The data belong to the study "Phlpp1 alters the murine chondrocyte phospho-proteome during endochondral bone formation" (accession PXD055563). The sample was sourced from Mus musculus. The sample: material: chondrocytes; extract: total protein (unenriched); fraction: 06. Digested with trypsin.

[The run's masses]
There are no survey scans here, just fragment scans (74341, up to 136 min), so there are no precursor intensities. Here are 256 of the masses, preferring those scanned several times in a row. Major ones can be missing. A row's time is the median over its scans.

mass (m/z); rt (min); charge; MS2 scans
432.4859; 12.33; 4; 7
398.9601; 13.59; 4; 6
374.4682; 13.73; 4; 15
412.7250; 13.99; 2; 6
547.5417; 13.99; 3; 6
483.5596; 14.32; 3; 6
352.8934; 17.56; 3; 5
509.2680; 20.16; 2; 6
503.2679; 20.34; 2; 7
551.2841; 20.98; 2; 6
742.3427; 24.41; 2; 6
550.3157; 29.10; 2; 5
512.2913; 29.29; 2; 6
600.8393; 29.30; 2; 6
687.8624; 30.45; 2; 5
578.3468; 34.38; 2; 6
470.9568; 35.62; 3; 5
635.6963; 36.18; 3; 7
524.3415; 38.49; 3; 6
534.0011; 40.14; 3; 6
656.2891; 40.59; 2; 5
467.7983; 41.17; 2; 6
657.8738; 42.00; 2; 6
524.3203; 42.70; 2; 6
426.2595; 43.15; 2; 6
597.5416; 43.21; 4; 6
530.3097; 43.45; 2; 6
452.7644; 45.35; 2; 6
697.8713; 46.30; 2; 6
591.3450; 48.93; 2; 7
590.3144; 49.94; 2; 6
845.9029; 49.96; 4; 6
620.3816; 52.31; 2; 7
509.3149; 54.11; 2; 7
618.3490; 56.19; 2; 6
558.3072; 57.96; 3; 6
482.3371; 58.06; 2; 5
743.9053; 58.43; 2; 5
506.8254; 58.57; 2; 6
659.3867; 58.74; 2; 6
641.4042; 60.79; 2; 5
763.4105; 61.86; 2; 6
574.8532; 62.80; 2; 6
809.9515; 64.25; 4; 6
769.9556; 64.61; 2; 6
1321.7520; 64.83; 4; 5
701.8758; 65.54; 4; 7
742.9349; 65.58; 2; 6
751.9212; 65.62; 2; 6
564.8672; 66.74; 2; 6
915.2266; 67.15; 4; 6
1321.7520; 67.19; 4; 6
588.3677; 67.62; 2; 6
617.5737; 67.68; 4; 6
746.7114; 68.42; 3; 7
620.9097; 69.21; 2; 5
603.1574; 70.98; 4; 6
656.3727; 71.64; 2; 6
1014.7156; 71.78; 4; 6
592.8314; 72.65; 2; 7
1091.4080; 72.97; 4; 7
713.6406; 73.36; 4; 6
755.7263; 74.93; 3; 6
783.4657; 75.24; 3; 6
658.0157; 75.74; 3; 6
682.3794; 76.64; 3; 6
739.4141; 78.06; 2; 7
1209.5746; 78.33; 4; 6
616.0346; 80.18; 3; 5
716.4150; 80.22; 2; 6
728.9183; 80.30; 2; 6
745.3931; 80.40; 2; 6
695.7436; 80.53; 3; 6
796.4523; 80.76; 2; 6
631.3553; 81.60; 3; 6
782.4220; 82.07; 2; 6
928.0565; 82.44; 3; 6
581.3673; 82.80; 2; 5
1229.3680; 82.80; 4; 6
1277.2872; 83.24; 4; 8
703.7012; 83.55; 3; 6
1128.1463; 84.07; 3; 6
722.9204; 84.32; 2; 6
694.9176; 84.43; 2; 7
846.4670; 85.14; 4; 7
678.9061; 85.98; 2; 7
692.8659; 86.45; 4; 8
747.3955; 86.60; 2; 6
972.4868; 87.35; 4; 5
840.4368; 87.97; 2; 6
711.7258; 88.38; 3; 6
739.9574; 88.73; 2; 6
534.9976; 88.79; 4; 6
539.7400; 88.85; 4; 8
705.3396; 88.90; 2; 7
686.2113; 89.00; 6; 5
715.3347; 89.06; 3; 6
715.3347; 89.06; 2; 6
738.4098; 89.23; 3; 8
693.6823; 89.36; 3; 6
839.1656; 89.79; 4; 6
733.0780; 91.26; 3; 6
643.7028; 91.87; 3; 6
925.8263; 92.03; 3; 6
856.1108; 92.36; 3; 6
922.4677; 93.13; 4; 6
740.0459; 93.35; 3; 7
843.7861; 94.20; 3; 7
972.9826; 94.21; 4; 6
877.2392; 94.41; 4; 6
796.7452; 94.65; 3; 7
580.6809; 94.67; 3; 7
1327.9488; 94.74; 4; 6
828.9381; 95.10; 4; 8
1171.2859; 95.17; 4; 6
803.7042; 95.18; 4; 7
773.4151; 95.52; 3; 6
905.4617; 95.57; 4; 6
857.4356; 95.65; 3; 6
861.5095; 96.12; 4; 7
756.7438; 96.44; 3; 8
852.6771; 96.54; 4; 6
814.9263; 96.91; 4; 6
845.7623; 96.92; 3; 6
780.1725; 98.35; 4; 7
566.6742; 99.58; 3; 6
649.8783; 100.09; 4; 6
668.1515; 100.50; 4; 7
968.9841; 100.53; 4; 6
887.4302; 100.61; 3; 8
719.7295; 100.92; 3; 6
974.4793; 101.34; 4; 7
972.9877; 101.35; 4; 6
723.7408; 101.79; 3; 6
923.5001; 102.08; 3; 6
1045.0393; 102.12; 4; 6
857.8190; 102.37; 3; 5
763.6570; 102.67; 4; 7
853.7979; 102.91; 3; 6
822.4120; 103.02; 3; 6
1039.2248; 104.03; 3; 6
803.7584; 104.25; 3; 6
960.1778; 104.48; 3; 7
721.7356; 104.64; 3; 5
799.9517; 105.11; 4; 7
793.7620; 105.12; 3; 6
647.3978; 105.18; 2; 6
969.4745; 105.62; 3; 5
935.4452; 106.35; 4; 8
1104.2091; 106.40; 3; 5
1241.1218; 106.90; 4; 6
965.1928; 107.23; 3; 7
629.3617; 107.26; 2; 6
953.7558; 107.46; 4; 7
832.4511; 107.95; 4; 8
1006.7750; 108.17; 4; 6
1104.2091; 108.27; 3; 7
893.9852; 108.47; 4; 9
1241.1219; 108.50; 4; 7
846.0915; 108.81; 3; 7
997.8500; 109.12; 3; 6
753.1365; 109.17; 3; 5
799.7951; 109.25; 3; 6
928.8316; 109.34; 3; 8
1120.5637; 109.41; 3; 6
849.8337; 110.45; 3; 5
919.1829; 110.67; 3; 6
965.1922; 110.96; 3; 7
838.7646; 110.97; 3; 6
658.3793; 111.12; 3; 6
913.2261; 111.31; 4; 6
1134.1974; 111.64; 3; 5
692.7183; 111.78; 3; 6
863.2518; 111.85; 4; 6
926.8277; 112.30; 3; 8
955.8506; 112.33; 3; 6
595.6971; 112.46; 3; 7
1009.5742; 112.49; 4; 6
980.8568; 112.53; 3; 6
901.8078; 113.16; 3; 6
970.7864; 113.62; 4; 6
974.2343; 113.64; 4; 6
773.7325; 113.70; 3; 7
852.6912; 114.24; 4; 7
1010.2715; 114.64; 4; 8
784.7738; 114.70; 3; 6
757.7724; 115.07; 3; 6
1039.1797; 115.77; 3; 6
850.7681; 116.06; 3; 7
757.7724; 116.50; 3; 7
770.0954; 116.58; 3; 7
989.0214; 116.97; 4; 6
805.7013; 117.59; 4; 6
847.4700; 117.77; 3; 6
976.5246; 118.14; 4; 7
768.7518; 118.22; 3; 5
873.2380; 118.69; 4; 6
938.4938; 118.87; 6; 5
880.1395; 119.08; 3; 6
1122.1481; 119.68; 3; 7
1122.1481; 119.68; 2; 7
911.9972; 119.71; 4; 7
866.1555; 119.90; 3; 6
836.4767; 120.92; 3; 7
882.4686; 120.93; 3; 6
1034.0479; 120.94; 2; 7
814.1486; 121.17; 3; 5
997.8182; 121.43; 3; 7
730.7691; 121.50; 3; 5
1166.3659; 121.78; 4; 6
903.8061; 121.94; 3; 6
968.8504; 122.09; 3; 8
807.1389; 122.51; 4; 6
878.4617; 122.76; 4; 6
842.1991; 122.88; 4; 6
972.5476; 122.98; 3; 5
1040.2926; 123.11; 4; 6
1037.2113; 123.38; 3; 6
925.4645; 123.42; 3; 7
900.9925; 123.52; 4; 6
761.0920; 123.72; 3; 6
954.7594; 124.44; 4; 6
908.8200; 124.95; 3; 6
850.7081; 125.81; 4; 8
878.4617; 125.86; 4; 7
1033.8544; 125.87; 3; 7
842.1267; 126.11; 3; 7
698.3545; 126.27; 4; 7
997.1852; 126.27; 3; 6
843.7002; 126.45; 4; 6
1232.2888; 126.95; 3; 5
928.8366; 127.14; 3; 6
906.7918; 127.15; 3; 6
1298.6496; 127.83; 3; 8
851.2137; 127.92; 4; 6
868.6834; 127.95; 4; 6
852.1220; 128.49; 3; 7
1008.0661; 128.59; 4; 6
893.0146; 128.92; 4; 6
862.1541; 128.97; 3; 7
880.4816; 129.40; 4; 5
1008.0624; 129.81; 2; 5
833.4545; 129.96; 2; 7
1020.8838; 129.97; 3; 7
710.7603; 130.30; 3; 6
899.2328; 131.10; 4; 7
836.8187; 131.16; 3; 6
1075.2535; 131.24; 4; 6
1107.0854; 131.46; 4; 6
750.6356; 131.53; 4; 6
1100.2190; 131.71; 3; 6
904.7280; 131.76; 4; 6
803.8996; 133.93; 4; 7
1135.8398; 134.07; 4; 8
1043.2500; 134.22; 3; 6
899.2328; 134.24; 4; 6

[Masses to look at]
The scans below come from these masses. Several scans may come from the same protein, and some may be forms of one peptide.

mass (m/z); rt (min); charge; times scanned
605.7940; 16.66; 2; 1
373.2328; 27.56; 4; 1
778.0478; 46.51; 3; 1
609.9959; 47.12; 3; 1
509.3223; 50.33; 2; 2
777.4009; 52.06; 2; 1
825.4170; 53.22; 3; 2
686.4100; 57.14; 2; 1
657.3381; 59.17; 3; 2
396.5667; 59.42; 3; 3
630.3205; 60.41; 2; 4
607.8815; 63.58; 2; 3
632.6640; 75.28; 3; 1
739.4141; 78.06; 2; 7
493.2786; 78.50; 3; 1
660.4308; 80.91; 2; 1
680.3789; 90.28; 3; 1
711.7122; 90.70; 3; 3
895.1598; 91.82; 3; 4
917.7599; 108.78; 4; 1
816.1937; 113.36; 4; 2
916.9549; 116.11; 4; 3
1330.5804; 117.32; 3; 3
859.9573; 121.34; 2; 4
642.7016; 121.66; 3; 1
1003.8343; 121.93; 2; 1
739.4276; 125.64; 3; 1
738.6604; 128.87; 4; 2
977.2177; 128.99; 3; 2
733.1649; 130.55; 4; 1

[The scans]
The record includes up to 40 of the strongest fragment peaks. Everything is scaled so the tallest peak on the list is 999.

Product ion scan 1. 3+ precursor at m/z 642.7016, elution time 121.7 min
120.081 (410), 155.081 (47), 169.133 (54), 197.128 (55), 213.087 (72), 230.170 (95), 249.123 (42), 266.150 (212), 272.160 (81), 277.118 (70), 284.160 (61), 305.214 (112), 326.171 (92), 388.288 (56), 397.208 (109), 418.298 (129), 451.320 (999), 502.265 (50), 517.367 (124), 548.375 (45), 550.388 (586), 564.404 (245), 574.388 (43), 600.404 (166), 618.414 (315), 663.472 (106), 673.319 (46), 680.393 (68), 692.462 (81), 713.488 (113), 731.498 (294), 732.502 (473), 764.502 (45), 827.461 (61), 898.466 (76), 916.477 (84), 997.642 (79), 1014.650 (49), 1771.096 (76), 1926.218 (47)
Candidate: TGLFTPDLAFEAIVK[TMTpro] - 0.90
Assigned peaks:
mz,ion
120.08,Imm-F
213.09,int. PD
249.12,int. FT
272.16,b3
277.12,int. FE
305.21,intact tag
326.17,int. PDL
397.21,int. PDLA
451.32,y1
502.27,b5-H2O
550.39,y2
663.47,y3
673.32,int. PDLAFE
898.47,b9-H2O
916.48,b9

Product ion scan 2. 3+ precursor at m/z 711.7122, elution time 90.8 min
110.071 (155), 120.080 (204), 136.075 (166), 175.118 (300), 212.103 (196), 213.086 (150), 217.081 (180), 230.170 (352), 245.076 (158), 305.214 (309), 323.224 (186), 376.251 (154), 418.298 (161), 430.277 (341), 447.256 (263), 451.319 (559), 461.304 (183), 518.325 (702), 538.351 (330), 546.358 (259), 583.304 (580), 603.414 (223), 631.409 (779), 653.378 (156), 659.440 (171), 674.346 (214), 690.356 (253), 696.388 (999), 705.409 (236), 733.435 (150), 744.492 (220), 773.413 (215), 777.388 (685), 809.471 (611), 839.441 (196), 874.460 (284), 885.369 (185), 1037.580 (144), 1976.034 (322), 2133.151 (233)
Candidate: [TMTpro]-YDLILDEQGEDSK[TMTpro] - 0.99
Assigned peaks:
mz,ion
136.08,Imm-Y
305.21,intact tag
451.32,y1
538.35,y2
583.30,b2
653.38,y3
696.39,b3
809.47,b4
839.44,y5
1037.58,b6

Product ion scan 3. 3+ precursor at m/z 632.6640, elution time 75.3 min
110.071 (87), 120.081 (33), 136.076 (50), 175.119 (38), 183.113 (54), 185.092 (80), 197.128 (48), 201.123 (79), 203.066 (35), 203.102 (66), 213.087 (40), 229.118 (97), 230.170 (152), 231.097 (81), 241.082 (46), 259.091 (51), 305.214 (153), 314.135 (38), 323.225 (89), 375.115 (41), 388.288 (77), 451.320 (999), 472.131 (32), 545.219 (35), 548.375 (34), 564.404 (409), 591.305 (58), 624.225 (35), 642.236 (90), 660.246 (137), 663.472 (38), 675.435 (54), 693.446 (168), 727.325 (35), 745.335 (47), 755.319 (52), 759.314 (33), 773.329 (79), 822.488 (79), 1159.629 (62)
Candidate: IDSDGDGLVTTEELK[TMTpro] - 0.99
Assigned peaks:
mz,ion
185.09,int. TT-H2O
201.12,a2
203.07,int. DS
203.10,int. TT
213.09,int. TE-H2O
229.12,b2
231.10,int. TE
241.08,int. EE-H2O
259.09,int. EE
305.21,intact tag
375.12,int. DSDG
451.32,y1
564.40,y2
642.24,b7-H2O
660.25,b7
675.44,y3-H2O
693.45,y3
745.34,a8
755.32,b8-H2O
773.33,b8
822.49,y4

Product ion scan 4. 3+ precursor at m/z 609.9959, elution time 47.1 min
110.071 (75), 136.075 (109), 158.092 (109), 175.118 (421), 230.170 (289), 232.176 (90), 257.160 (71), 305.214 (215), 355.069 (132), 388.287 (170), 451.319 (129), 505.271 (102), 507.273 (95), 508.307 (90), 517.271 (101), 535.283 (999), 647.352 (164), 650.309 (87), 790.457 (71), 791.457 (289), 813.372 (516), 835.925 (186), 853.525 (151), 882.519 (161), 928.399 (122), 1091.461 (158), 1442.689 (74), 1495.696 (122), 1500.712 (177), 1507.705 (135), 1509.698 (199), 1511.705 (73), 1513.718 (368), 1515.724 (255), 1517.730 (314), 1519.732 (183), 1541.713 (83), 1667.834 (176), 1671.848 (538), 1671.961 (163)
Candidate: [TMTpro]-K[TMTpro]YDYDSSSVR - 0.99
Assigned peaks:
mz,ion
136.08,Imm-Y
158.09,y1-NH3
175.12,y1
257.16,y2-NH3
305.21,intact tag
508.31,b3++
517.27,y5-H2O
535.28,y5
647.35,b5++
650.31,y6
813.37,y7
928.40,y8
1091.46,y9

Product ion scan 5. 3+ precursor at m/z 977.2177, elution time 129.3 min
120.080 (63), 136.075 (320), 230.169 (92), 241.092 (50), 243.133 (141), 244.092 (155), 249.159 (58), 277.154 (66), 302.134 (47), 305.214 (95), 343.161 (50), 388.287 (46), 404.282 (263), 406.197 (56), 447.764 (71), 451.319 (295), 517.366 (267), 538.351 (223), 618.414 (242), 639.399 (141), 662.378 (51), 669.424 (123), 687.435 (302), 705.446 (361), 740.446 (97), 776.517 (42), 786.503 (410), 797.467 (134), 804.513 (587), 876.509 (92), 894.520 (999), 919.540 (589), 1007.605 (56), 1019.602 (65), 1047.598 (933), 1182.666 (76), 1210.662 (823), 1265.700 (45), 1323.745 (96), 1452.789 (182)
Candidate: [TMTpro]-VLTSVDQYLELVGNSLPGTTSK[TMTpro] - 0.99
Assigned peaks:
mz,ion
136.08,Imm-Y
243.13,int. LE
244.09,int. DQ
249.16,int. YL-CO
277.15,int. YL
302.13,int. SVD
305.21,intact tag
343.16,int. VDQ
404.28,b1
406.20,int. YLE
447.76,y6++
451.32,y1
517.37,b2
538.35,y2
618.41,b3
639.40,y3
687.44,b4-H2O
705.45,b4
740.45,y4
776.52,a5
786.50,b5-H2O
797.47,y5
804.51,b5
876.51,y6-H2O
894.52,y6
919.54,b6
1007.61,y7
1019.60,a7
1047.60,b7
1182.67,a8
1210.66,b8
1265.70,y10
1323.75,b9
1452.79,b10

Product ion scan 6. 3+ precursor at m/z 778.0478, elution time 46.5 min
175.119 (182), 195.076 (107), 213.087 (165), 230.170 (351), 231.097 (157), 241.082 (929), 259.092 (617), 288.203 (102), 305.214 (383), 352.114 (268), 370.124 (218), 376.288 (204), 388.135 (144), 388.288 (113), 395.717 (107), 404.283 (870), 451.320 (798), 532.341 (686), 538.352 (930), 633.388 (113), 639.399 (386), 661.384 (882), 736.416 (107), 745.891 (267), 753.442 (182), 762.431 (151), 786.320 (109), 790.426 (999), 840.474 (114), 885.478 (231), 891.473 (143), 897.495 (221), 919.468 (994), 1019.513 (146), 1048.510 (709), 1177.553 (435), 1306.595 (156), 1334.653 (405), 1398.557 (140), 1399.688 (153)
Candidate: [TMTpro]-VQEEEEEEEGSNTSK[TMTpro] - 0.99
Assigned peaks:
mz,ion
231.10,int. EE-CO
241.08,int. EE-H2O
259.09,int. EE
305.21,intact tag
370.12,int. EEE-H2O
376.29,a1
388.14,int. EEE
404.28,b1
451.32,y1
532.34,b2
538.35,y2
633.39,a3
639.40,y3
661.38,b3
736.42,y4-NH3
753.44,y4
762.43,a4
790.43,b4
840.47,y5
891.47,a5
897.50,y6
919.47,b5
1048.51,b6
1177.55,b7
1306.60,b8

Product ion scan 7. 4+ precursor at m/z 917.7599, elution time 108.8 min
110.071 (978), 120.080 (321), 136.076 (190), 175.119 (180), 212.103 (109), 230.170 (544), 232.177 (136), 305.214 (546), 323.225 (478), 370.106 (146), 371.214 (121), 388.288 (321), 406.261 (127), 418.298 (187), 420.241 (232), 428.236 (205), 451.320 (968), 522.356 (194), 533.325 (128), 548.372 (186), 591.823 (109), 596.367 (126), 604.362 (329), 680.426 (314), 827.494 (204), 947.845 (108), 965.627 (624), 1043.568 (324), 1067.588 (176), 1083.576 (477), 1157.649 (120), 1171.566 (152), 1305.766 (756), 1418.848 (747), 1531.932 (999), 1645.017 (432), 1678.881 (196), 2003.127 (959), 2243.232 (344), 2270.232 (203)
Candidate: [TMTpro]-DLK[TMTpro]PENILLNEDMHIQITDFGTAK[TMTpro] - 0.99
Assigned peaks:
mz,ion
110.07,Imm-H
120.08,Imm-F
305.21,intact tag
420.24,b1
451.32,y1
522.36,y2
533.33,b2
596.37,b5++
680.43,y4
827.49,y5
947.85,b19+++
965.63,b3
1043.57,y7
1067.59,b13++
1305.77,b6
1418.85,b7
1531.93,b8
1645.02,b9
2003.13,b12

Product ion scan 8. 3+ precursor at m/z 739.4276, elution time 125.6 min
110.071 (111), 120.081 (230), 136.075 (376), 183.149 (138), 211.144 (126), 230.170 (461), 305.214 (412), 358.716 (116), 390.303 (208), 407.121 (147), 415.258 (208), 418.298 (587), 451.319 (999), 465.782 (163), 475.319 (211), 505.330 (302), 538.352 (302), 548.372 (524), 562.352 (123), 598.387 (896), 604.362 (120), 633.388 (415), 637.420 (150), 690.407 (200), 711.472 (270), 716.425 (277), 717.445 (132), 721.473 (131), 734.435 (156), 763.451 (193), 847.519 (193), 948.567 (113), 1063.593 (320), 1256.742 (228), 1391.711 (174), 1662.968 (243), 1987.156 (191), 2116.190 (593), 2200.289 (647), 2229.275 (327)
Candidate: [TMTpro]-SIGATLTDVDDLIFK[TMTpro] - 0.98
Assigned peaks:
mz,ion
120.08,Imm-F
305.21,intact tag
451.32,y1
505.33,b2
562.35,b3
598.39,y2
633.39,b4
711.47,y3
716.43,b5-H2O
734.44,b5
847.52,b6
948.57,b7
1063.59,b8

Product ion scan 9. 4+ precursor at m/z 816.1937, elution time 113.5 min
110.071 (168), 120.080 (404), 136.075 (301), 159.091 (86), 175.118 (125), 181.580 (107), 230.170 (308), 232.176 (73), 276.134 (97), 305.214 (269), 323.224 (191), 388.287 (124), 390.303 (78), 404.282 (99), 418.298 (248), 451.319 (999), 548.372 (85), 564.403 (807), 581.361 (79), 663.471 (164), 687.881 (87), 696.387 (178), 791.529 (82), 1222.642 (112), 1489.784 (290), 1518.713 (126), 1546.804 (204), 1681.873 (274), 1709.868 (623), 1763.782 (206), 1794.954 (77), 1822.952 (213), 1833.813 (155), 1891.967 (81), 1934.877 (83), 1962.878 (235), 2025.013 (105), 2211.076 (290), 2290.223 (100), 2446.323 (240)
Candidate: [TMTpro]-IYDMDK[TMTpro]DGYISN[Deamidated]GELFQVLK[TMTpro] - 0.95
Assigned peaks:
mz,ion
120.08,Imm-F
136.08,Imm-Y
276.13,int. FQ
305.21,intact tag
390.30,a1
418.30,b1
451.32,y1
564.40,y2
581.36,b2
663.47,y3
687.88,b6++
696.39,b3
791.53,y4
1489.78,b7
1546.80,b8
1681.87,a9
1709.87,b9
1794.95,a10
1822.95,b10
1891.97,b11-H2O
2025.01,b12
2211.08,b14

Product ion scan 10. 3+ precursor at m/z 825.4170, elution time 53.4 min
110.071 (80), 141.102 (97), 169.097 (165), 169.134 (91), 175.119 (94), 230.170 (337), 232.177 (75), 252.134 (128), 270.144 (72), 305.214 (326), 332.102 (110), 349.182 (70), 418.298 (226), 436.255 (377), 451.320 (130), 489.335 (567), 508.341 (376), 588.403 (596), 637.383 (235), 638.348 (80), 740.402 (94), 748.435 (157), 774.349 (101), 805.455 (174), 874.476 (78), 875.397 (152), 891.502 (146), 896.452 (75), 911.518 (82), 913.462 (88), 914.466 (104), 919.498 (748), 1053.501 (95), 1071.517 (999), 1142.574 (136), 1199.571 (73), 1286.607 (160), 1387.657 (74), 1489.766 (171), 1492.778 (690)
Candidate: [TMTpro]-LAVC[Carbamidomethyl]GNPATSQPVTSSNHSSR - 0.99
Assigned peaks:
mz,ion
110.07,Imm-H
141.10,int. PA-CO
169.10,int. PA
175.12,y1
252.13,int. PAT-H2O
270.14,int. PAT
305.21,intact tag
332.10,int. C[Carbamidomethyl]GN
349.18,y3
418.30,b1
489.34,b2
588.40,b3
748.44,b4
774.35,y7
805.46,b5
875.40,y8
891.50,a6
919.50,b6
1053.50,y10-H2O
1071.52,y10
1199.57,y11
1286.61,y12
1387.66,y13

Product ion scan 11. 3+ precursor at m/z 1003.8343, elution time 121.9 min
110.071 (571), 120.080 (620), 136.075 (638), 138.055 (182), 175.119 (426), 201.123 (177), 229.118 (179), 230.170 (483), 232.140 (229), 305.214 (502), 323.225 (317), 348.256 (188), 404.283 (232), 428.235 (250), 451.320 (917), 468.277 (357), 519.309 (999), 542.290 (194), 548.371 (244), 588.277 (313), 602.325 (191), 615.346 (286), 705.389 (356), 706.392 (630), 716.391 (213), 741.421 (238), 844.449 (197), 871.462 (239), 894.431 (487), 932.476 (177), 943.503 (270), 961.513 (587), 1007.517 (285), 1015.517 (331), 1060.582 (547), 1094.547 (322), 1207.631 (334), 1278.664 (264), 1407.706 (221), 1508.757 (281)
Candidate: [TMTpro]-YFTQGNC[Carbamidomethyl]VNLTEALSLYEEQLGR - 0.99
Assigned peaks:
mz,ion
120.08,Imm-F
136.08,Imm-Y
175.12,y1
232.14,y2
305.21,intact tag
468.28,b1
602.33,y5
615.35,b2
716.39,b3
844.45,b4
894.43,y7
1007.52,y8
1015.52,b6
1094.55,y9
1207.63,y10
1278.66,y11
1407.71,y12
1508.76,y13

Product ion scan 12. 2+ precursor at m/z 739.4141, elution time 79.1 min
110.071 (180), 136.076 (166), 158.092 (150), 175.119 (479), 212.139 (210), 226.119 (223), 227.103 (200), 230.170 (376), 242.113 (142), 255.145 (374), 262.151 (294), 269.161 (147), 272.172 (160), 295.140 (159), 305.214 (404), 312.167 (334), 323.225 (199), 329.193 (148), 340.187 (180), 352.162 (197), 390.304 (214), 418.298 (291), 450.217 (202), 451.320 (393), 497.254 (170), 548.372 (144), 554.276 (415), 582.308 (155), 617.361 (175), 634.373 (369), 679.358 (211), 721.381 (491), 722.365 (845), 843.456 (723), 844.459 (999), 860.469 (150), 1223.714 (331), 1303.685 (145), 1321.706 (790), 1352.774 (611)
Candidate: [TMTpro]-LGEYMEK[TMTpro] - 0.50 or [TMTpro]-ITDPEILESR as its M+1 isotope - 0.20 or none of these - 0.30
Assigned peaks (first sequence):
mz,ion
136.08,Imm-Y
305.21,intact tag
390.30,a1
418.30,b1
451.32,y1

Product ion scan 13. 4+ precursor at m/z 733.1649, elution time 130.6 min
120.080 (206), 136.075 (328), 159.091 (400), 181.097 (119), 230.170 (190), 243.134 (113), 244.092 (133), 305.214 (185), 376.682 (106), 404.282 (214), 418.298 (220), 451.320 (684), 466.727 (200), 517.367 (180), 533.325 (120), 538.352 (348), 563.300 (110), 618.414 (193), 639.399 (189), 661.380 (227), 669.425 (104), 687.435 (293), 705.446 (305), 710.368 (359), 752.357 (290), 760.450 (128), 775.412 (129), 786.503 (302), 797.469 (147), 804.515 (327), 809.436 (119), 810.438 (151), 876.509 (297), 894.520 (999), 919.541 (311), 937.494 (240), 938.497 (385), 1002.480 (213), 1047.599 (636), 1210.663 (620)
Same neutral mass as scan 5, at another charge. The peaks in common include scan 5's b6, b7, b8, y1, y2, y3, y5 and y6.
Candidate: [TMTpro]-VLTSVDQYLELVGNSLPGTTSK[TMTpro] - 0.99
Assigned peaks:
mz,ion
136.08,Imm-Y
243.13,int. LE
244.09,int. DQ
305.21,intact tag
404.28,b1
451.32,y1
517.37,b2
538.35,y2
618.41,b3
639.40,y3
687.44,b4-H2O
705.45,b4
786.50,b5-H2O
797.47,y5
804.52,b5
876.51,y6-H2O
894.52,y6
919.54,b6
1047.60,b7
1210.66,b8

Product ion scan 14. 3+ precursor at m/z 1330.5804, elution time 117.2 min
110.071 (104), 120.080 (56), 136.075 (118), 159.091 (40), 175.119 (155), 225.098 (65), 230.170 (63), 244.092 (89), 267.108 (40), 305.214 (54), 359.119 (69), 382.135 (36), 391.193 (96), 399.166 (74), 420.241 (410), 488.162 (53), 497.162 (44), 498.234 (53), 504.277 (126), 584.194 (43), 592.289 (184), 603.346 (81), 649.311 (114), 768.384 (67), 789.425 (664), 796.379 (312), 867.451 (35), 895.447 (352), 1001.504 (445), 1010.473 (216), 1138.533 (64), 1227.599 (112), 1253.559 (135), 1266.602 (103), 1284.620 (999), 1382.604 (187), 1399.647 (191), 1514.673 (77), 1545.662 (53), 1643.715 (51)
Candidate: [TMTpro]-N[Deamidated]GDGFVDQDEYIADMFSHEDNGPEPDWVLSER as its M+1 isotope - 0.90
Assigned peaks:
mz,ion
110.07,Imm-H
120.08,Imm-F
136.08,Imm-Y
159.09,Imm-W
175.12,y1
225.10,int. SH
244.09,int. DQ
267.11,int. HE
305.21,intact tag
359.12,int. DQD
382.14,int. HED
391.19,y3
399.17,int. PDW
420.24,b1
488.16,int. DQDE
498.23,int. PDWV
504.28,y4
592.29,b3
603.35,y5
649.31,b4
768.38,a5
789.43,y6
796.38,b5
867.45,a6
895.45,b6
1001.50,y8
1010.47,b7
1138.53,b8
1227.60,y10
1253.56,b9
1266.60,y11-H2O
1284.62,y11
1382.60,b10
1545.66,b11

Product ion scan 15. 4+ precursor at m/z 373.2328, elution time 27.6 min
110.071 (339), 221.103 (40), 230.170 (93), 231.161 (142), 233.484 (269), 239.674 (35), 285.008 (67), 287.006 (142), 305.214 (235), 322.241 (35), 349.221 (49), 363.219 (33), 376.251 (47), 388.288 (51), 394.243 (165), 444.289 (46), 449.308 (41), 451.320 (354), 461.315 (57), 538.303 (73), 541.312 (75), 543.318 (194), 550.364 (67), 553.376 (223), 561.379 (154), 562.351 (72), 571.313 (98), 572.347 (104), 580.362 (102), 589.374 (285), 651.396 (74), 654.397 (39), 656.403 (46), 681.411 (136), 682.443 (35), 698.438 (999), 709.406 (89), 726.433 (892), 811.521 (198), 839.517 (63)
Candidate: [TMTpro]-RQHIAEK[TMTpro] - 0.99
Assigned peaks:
mz,ion
110.07,Imm-H
231.16,b1++
305.21,intact tag
451.32,y1
461.32,b1
561.38,a2
562.35,y2-H2O
572.35,b2-NH3
580.36,y2
589.37,b2
651.40,y3
698.44,a3
709.41,b3-NH3
726.43,b3
811.52,a4
839.52,b4

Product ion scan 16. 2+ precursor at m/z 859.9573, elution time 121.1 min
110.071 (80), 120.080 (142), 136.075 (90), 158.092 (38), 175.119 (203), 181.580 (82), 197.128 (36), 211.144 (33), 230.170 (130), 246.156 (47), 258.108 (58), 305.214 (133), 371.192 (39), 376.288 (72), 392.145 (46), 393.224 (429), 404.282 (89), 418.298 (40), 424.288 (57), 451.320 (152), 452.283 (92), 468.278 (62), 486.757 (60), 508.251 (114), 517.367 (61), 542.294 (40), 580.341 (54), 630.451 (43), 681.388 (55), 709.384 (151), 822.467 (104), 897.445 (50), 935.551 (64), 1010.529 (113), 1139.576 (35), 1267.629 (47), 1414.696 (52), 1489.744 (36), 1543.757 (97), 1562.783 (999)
Candidate: [TMTpro]-FQELIFEDFAR - 0.99
Assigned peaks:
mz,ion
120.08,Imm-F
158.09,y1-NH3
175.12,y1
246.16,y2
258.11,int. QE
305.21,intact tag
371.19,int. QEL
392.15,int. FED
393.22,y3
424.29,a1
452.28,b1
508.25,y4
580.34,b2
681.39,a3
709.38,b3
822.47,b4
897.45,y7
935.55,b5
1010.53,y8
1139.58,y9
1267.63,y10

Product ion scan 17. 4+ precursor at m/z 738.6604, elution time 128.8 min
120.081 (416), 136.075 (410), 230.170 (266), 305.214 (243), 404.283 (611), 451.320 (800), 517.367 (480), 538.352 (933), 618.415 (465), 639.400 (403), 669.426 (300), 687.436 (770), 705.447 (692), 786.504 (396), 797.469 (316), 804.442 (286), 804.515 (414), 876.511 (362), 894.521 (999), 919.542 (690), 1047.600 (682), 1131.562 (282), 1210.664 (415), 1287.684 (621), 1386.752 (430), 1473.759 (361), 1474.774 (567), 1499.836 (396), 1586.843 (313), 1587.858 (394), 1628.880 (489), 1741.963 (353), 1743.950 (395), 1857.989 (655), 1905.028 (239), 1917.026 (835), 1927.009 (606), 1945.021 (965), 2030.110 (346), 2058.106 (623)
Compared with scan 5, this peptide measures about 21.98 Da heavier. Shared peaks include scan 5's b6, b7, b8, y1, y2, y3, y5 and y6. Shifted by that mass: that scan's b10 to 1474.77.
Candidate: [TMTpro]-VLTSVDQYLELVGNSLPGTTSK[TMTpro], carrying a sodium ion in place of a proton (+21.982 Da) at an undetermined site - 0.90
Assigned peaks:
mz,ion
136.08,Imm-Y
305.21,intact tag
404.28,b1
451.32,y1
517.37,b2
538.35,y2
618.42,b3
639.40,y3
687.44,b4-H2O
705.45,b4
786.50,b5-H2O
797.47,y5
804.52,b5
876.51,y6-H2O
894.52,y6
919.54,b6
1047.60,b7
1210.66,b8
1474.77,b10
1587.86,b11
1628.88,y13
1741.96,y14
1743.95,b13
1857.99,b14
1905.03,y15
1917.03,a15
1927.01,b15-H2O
1945.02,b15
2030.11,a16
2058.11,b16

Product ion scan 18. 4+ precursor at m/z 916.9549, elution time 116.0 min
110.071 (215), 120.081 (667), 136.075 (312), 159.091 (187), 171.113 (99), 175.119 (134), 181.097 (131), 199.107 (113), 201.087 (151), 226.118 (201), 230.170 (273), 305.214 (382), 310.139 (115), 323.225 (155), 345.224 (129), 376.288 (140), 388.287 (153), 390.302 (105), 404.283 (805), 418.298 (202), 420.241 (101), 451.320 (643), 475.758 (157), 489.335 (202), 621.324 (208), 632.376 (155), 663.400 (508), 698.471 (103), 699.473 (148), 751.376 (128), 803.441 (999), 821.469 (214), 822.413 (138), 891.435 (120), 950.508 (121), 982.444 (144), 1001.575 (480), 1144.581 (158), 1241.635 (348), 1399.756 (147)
Candidate: [TMTpro]-VPMNGFAELYGSNGPQSFTVEQWGTPDK[TMTpro] - 0.90
Assigned peaks:
mz,ion
120.08,Imm-F
136.08,Imm-Y
159.09,Imm-W
171.11,int. TP-CO
181.10,int. TP-H2O
199.11,int. TP
201.09,int. AE
226.12,int. PQ
305.21,intact tag
376.29,a1
404.28,b1
451.32,y1
632.38,b3
663.40,y3
803.44,b5
821.47,y5
950.51,b6

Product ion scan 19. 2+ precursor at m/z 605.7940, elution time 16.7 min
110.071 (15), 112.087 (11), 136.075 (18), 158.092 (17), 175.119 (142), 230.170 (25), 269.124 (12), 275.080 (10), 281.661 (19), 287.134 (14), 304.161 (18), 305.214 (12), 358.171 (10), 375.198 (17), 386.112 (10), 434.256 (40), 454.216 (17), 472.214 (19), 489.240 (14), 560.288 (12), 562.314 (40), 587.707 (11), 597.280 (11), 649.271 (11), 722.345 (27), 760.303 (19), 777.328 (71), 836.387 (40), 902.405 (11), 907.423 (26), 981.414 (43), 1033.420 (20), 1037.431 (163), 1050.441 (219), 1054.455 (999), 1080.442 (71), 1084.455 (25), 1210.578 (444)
Candidate: [TMTpro]-EQC[Carbamidomethyl]NAER - 0.99
Assigned peaks:
mz,ion
112.09,Imm-R-NH3
158.09,y1-NH3
175.12,y1
287.13,y2-NH3
304.16,y2
305.21,intact tag
358.17,y3-NH3
375.20,y3
434.26,b1
472.21,y4-NH3
489.24,y4
562.31,b2
597.28,precursor-NH3++
649.27,y5
722.35,b3
760.30,y6-NH3
777.33,y6
836.39,b4
907.42,b5
1210.58,precursor

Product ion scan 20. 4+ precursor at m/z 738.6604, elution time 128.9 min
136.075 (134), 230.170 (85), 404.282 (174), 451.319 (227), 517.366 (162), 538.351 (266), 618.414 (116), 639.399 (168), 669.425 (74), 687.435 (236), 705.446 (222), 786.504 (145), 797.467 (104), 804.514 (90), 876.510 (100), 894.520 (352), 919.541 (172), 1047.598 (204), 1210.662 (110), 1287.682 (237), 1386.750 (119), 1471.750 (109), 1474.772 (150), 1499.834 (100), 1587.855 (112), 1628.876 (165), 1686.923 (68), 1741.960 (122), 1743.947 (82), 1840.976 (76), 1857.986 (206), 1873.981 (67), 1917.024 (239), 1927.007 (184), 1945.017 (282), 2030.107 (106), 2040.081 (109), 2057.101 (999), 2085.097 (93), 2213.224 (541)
The same precursor as scan 17 and at about the same time. The peaks in common include scan 17's b15, y1, y2, y3, y5, y6, y13 and y14.
Candidate: [TMTpro]-VLTSVDQYLELVGNSLPGTTSK[TMTpro] with a sodium ion in place of a proton (+21.982 Da) (unlocalised) - 0.90
Assigned peaks:
mz,ion
136.08,Imm-Y
404.28,b1
451.32,y1
517.37,b2
538.35,y2
618.41,b3
639.40,y3
687.44,b4-H2O
705.45,b4
786.50,b5-H2O
797.47,y5
804.51,b5
876.51,y6-H2O
894.52,y6
919.54,b6
1047.60,b7
1210.66,b8
1474.77,b10
1587.86,b11
1628.88,y13
1686.92,b12
1741.96,y14
1743.95,b13
1840.98,b14-NH3
1857.99,b14
1917.02,a15
1927.01,b15-H2O
1945.02,b15
2040.08,b16-H2O

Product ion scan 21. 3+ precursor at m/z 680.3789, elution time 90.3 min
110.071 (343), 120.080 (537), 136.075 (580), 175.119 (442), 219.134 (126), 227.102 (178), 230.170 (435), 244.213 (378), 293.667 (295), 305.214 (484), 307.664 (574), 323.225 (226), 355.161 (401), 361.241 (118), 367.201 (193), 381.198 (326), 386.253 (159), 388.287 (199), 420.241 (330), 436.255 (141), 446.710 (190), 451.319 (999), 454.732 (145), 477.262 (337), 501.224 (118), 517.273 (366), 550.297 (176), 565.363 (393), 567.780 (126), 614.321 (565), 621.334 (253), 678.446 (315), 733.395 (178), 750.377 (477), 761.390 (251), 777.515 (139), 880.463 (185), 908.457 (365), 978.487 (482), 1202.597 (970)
Candidate: [TMTpro]-N[Deamidated]GHFFPEQVLNK[TMTpro] - 0.99
Assigned peaks:
mz,ion
110.07,Imm-H
120.08,Imm-F
227.10,int. PE
305.21,intact tag
307.66,b3++
355.16,int. PEQ
381.20,b4++
420.24,b1
451.32,y1
454.73,b5++
477.26,b2
565.36,y2
567.78,b7++
614.32,b3
678.45,y3
733.40,a4
761.39,b4
777.52,y4
880.46,a5
908.46,b5

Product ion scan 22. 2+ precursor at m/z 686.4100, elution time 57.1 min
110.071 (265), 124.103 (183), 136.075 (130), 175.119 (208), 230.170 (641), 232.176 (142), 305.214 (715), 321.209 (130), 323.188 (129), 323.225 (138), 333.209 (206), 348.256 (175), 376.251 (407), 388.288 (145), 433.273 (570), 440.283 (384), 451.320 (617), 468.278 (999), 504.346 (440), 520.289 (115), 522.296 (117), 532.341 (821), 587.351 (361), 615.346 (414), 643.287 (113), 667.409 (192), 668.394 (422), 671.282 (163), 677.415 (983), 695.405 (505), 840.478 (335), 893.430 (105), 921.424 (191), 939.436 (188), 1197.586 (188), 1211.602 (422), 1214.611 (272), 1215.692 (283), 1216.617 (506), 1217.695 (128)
Candidate: [TMTpro]-AGVYPEK[TMTpro] - 0.99
Assigned peaks:
mz,ion
136.08,Imm-Y
305.21,intact tag
348.26,a1
376.25,b1
433.27,b2
451.32,y1
504.35,a3
532.34,b3
667.41,a4
677.42,y3
695.41,b4
840.48,y4

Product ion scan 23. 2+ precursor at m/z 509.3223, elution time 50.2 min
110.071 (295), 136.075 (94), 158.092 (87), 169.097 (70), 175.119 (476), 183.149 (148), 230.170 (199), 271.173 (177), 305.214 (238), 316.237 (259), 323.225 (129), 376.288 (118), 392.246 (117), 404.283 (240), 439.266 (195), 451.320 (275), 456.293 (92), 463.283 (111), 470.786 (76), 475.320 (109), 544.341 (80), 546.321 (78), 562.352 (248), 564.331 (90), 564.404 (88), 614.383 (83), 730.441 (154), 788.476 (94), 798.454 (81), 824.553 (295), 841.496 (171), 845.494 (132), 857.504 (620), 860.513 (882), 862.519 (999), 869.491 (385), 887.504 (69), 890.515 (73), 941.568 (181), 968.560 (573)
Candidate: [TMTpro]-VASPALR - 0.95
Assigned peaks:
mz,ion
158.09,y1-NH3
175.12,y1
271.17,y2-NH3
305.21,intact tag
376.29,a1
404.28,b1
439.27,y4-NH3
456.29,y4
475.32,b2
544.34,b3-H2O
562.35,b3
730.44,b5

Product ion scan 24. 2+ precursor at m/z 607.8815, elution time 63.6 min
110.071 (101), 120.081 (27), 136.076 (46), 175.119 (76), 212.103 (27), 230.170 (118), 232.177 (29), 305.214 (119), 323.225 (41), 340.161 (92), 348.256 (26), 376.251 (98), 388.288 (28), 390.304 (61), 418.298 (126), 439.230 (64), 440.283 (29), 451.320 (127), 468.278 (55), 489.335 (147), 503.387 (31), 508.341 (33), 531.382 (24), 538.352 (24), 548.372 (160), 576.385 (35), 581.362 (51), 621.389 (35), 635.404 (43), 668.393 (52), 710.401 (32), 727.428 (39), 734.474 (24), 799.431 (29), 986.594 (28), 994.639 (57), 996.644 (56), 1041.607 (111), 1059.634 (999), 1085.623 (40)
Candidate: [TMTpro]-AIPNQVIR - 0.35 or none of these - 0.65
Assigned peaks:
mz,ion
175.12,y1
305.21,intact tag
348.26,a1
376.25,b1
489.34,b2

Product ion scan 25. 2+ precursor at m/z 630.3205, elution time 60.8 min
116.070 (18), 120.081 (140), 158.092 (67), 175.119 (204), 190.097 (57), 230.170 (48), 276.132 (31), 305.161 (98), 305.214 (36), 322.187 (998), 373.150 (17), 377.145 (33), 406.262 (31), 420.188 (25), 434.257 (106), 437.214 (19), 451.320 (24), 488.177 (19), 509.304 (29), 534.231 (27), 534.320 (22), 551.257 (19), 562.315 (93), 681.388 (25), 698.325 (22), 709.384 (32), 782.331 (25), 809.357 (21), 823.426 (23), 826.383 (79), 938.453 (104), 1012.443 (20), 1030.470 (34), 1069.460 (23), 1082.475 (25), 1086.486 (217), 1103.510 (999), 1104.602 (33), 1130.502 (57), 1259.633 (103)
Candidate: [TMTpro]-EQFNDFR - 0.99
Assigned peaks:
mz,ion
120.08,Imm-F
158.09,y1-NH3
175.12,y1
276.13,y4++
305.16,y2-NH3
305.21,intact tag
322.19,y2
377.15,int. FND
406.26,a1
420.19,y3-NH3
434.26,b1
437.21,y3
534.23,y4-NH3
534.32,a2
551.26,y4
562.32,b2
681.39,a3
698.33,y5
709.38,b3
809.36,y6-NH3
823.43,b4
826.38,y6
938.45,b5
1259.63,precursor

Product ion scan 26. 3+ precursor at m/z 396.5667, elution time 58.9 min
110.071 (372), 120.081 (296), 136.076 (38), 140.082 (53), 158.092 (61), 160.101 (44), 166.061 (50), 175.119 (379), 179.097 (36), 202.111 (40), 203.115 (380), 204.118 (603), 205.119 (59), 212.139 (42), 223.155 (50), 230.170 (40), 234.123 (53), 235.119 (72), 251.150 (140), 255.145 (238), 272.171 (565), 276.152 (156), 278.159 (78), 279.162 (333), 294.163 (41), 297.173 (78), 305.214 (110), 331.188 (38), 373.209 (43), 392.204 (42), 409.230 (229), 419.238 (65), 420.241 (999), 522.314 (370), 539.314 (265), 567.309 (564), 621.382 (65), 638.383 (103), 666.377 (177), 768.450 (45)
Candidate: [TMTpro]-DFVLHPR - 0.99
Assigned peaks:
mz,ion
110.07,Imm-H
120.08,Imm-F
158.09,y1-NH3
175.12,y1
205.12,y3++
223.16,int. LH-CO
235.12,int. HP
251.15,int. LH
255.15,y2-NH3
272.17,y2
305.21,intact tag
392.20,y3-NH3
409.23,y3
420.24,b1
522.31,y4
539.31,a2
567.31,b2
621.38,y5
638.38,a3
666.38,b3
768.45,y6

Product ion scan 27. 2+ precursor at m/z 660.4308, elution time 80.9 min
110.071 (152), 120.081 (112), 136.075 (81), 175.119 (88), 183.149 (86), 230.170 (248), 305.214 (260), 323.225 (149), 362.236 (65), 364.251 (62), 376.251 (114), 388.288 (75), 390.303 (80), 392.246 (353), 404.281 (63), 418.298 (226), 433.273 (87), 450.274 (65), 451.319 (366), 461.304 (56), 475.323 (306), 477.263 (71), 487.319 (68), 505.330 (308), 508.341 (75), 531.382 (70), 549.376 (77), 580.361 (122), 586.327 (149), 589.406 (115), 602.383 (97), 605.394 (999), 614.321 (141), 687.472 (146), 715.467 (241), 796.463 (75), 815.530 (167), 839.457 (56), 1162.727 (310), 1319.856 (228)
Candidate: [TMTpro]-SLPIPGK[TMTpro] - 0.99
Assigned peaks:
mz,ion
305.21,intact tag
364.25,a1
392.25,b1
451.32,y1
487.32,b2-H2O
505.33,b2
508.34,y2
602.38,b3
605.39,y3
687.47,a4
715.47,b4
815.53,y5
1319.86,precursor

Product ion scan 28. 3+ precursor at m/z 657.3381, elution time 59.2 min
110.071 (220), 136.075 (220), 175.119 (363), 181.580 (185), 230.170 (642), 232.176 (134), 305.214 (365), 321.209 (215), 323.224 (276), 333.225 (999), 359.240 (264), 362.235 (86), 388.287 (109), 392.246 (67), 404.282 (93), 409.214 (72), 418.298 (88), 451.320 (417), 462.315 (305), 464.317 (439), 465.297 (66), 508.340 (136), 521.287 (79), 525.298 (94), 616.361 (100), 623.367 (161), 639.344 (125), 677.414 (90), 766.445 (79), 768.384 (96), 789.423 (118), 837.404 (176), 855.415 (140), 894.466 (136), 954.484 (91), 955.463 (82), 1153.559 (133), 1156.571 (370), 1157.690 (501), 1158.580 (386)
Candidate: [TMTpro]-GYNESVYTEDGK[TMTpro] - 0.99
Assigned peaks:
mz,ion
136.08,Imm-Y
305.21,intact tag
362.24,b1
451.32,y1
508.34,y2
525.30,b2
623.37,y3
639.34,b3
768.38,b4
837.40,b5-H2O
855.42,b5
954.48,b6

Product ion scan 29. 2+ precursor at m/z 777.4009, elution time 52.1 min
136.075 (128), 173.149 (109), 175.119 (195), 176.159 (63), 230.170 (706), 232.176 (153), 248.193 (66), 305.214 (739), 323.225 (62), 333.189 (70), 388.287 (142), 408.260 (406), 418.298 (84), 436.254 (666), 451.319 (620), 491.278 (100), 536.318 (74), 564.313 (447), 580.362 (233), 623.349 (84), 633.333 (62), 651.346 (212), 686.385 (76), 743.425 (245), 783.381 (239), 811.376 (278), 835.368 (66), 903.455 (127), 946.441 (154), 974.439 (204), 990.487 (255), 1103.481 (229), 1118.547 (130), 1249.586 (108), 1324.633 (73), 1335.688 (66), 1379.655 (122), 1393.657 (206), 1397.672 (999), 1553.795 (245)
Candidate: [TMTpro]-MQSC[Carbamidomethyl]YEK[TMTpro] - 0.99
Assigned peaks:
mz,ion
136.08,Imm-Y
305.21,intact tag
408.26,a1
436.25,b1
451.32,y1
536.32,a2
564.31,b2
580.36,y2
623.35,a3
633.33,b3-H2O
651.35,b3
743.43,y3
783.38,a4
811.38,b4
903.46,y4
946.44,a5
974.44,b5
990.49,y5
1103.48,b6
1118.55,y6
1553.80,precursor

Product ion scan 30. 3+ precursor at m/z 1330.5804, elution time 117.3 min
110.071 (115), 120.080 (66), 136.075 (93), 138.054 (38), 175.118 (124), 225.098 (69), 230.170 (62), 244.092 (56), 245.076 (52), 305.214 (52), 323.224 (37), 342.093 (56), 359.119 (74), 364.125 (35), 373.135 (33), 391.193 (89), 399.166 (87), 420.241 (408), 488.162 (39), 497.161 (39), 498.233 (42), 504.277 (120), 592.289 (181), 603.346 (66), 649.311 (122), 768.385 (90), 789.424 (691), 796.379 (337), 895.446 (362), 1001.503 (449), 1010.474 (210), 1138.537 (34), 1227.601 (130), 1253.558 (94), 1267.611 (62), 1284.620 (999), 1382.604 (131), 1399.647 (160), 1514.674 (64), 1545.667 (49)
Candidate: [TMTpro]-N[Deamidated]GDGFVDQDEYIADMFSHEDNGPEPDWVLSER as its M+1 isotope - 0.90
Assigned peaks:
mz,ion
110.07,Imm-H
120.08,Imm-F
136.08,Imm-Y
175.12,y1
225.10,int. SH
244.09,int. DQ
245.08,int. DE
305.21,intact tag
359.12,int. DQD
373.14,int. QDE
391.19,y3
399.17,int. PDW
420.24,b1
488.16,int. DQDE
498.23,int. PDWV
504.28,y4
592.29,b3
603.35,y5
649.31,b4
768.39,a5
789.42,y6
796.38,b5
895.45,b6
1001.50,y8
1010.47,b7
1138.54,b8
1227.60,y10
1253.56,b9
1284.62,y11
1382.60,b10
1545.67,b11

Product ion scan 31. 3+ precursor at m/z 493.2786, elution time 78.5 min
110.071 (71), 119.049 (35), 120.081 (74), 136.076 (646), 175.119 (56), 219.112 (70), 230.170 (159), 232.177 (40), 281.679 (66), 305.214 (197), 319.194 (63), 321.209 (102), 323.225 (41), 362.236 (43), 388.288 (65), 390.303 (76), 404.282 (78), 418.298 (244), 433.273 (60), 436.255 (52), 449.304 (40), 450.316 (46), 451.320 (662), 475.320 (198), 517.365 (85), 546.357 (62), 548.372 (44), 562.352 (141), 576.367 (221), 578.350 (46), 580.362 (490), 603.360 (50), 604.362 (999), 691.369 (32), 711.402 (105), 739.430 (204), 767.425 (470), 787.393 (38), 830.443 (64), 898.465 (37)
Candidate: [TMTpro]-LGEYMEK[TMTpro] - 0.98
Assigned peaks:
mz,ion
136.08,Imm-Y
281.68,y2-H2O++
305.21,intact tag
390.30,a1
418.30,b1
451.32,y1
475.32,b2
562.35,y2-H2O
576.37,a3
580.36,y2
604.36,b3
711.40,y3
739.43,a4
767.43,b4
898.47,b5

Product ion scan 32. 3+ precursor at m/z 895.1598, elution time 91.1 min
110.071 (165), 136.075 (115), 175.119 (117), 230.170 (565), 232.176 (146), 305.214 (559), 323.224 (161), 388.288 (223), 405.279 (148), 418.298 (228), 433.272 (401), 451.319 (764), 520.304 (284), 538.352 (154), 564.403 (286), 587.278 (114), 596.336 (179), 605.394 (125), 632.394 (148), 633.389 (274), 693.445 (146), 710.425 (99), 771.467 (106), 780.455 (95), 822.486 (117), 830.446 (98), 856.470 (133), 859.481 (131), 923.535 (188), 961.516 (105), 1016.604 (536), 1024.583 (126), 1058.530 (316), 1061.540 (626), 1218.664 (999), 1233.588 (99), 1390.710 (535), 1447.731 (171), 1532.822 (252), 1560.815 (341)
Against scan 3, this peptide measures about 787.49 Da heavier. Recurring here: that scan's y1, y2, y3 and y4. Shifted by that mass: that scan's b2 to 1016.60 (b6 here), b7 to 1447.73 (b11 here), b8 to 1560.82 (b12 here).
Candidate: [TMTpro]-IVDRIDSDGDGLVTTEELK[TMTpro] - 0.99
Assigned peaks:
mz,ion
305.21,intact tag
418.30,b1
451.32,y1
564.40,y2
632.39,b3
693.45,y3
771.47,b4-NH3
822.49,y4
830.45,b13++
923.54,y5
1016.60,b6
1024.58,y6
1218.66,b8
1390.71,b10
1447.73,b11
1532.82,a12
1560.82,b12

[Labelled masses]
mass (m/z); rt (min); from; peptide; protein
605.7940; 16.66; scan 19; [TMTpro]-EQC[Carbamidomethyl]NAER; Pik3r4
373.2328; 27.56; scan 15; [TMTpro]-RQHIAEK[TMTpro]; Niban2
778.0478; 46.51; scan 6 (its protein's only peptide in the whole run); [TMTpro]-VQEEEEEEEGSNTSK[TMTpro]; Flvcr2 (rests on one peptide)
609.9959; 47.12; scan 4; [TMTpro]-K[TMTpro]YDYDSSSVR; Niban2
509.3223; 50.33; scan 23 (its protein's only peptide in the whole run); [TMTpro]-VASPALR; Kpna6 (rests on one peptide)
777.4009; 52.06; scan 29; [TMTpro]-MQSC[Carbamidomethyl]YEK[TMTpro]; Niban2
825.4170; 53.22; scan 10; [TMTpro]-LAVC[Carbamidomethyl]GNPATSQPVTSSNHSSR; Nedd4
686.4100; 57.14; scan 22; [TMTpro]-AGVYPEK[TMTpro]; Dnm2
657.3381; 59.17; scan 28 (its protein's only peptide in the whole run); [TMTpro]-GYNESVYTEDGK[TMTpro]; Med27 (rests on one peptide)
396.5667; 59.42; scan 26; [TMTpro]-DFVLHPR; Nedd4
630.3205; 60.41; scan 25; [TMTpro]-EQFNDFR; Rcn1
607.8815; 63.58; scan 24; [TMTpro]-AIPNQVIR (only a guess); a variant or close relative of Dnm2, if the peptide is right
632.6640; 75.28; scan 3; IDSDGDGLVTTEELK[TMTpro]; Rcn1
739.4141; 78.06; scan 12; [TMTpro]-LGEYMEK[TMTpro] (only a guess); Niban2, if the peptide is right
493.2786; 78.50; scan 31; [TMTpro]-LGEYMEK[TMTpro]; Niban2
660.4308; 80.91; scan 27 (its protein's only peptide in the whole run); [TMTpro]-SLPIPGK[TMTpro]; Gtse1 (or a close relative) (rests on one peptide)
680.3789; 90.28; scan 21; [TMTpro]-N[Deamidated]GHFFPEQVLNK[TMTpro]; Pik3r4
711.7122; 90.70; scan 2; [TMTpro]-YDLILDEQGEDSK[TMTpro]; Ppil4
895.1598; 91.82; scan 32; [TMTpro]-IVDRIDSDGDGLVTTEELK[TMTpro]; Rcn1
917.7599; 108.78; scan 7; [TMTpro]-DLK[TMTpro]PENILLNEDMHIQITDFGTAK[TMTpro]; Pdpk1
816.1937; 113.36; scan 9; [TMTpro]-IYDMDK[TMTpro]DGYISN[Deamidated]GELFQVLK[TMTpro]; Ppp3r1
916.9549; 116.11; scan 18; [TMTpro]-VPMNGFAELYGSNGPQSFTVEQWGTPDK[TMTpro]; Nedd4
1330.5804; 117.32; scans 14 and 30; [TMTpro]-N[Deamidated]GDGFVDQDEYIADMFSHEDNGPEPDWVLSER as its M+1 isotope; Rcn1
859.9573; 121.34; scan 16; [TMTpro]-FQELIFEDFAR; Niban2
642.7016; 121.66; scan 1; TGLFTPDLAFEAIVK[TMTpro]; Dnm2
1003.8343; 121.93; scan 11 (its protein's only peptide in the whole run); [TMTpro]-YFTQGNC[Carbamidomethyl]VNLTEALSLYEEQLGR; Sms (rests on one peptide)
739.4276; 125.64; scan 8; [TMTpro]-SIGATLTDVDDLIFK[TMTpro]; Vps13c
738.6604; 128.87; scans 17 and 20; [TMTpro]-VLTSVDQYLELVGNSLPGTTSK[TMTpro] with a sodium ion in place of a proton (+21.982 Da) (unlocalised); Niban2
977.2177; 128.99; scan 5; [TMTpro]-VLTSVDQYLELVGNSLPGTTSK[TMTpro]; Niban2
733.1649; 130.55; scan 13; [TMTpro]-VLTSVDQYLELVGNSLPGTTSK[TMTpro]; Niban2

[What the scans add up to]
- Scans 1 and 22: 2 peptides of Dynamin-2 (Dnm2, P39054). These scans cover residues 400-414 and 623-629 of its 870 residues. Scan 24 may belong here too.
- Scans 3, 14, 25, 30 and 32: 4 peptides of Reticulocalbin-1 (Rcn1, Q05186). These scans cover residues 81-99 and 212-250 of its 325 residues.
- Scans 4, 5, 13, 15, 16, 17, 20, 29 and 31: 6 peptides of Protein Niban 2 (Niban2, Q8R1F1). These scans cover residues 14-20, 124-145, 385-391, 402-408, 479-488 and 519-529 of its 749 residues. Scan 12 may belong here too.
- Scans 10, 18 and 26: 3 peptides of E3 ubiquitin-protein ligase NEDD4 (Nedd4, P46935). These scans cover residues 187-193, 362-382 and 820-847 of its 887 residues.
- Scans 19 and 21: 2 peptides of Phosphoinositide 3-kinase regulatory subunit 4 (Pik3r4, Q8VD65). These scans cover residues 269-280 and 953-959 of its 1358 residues.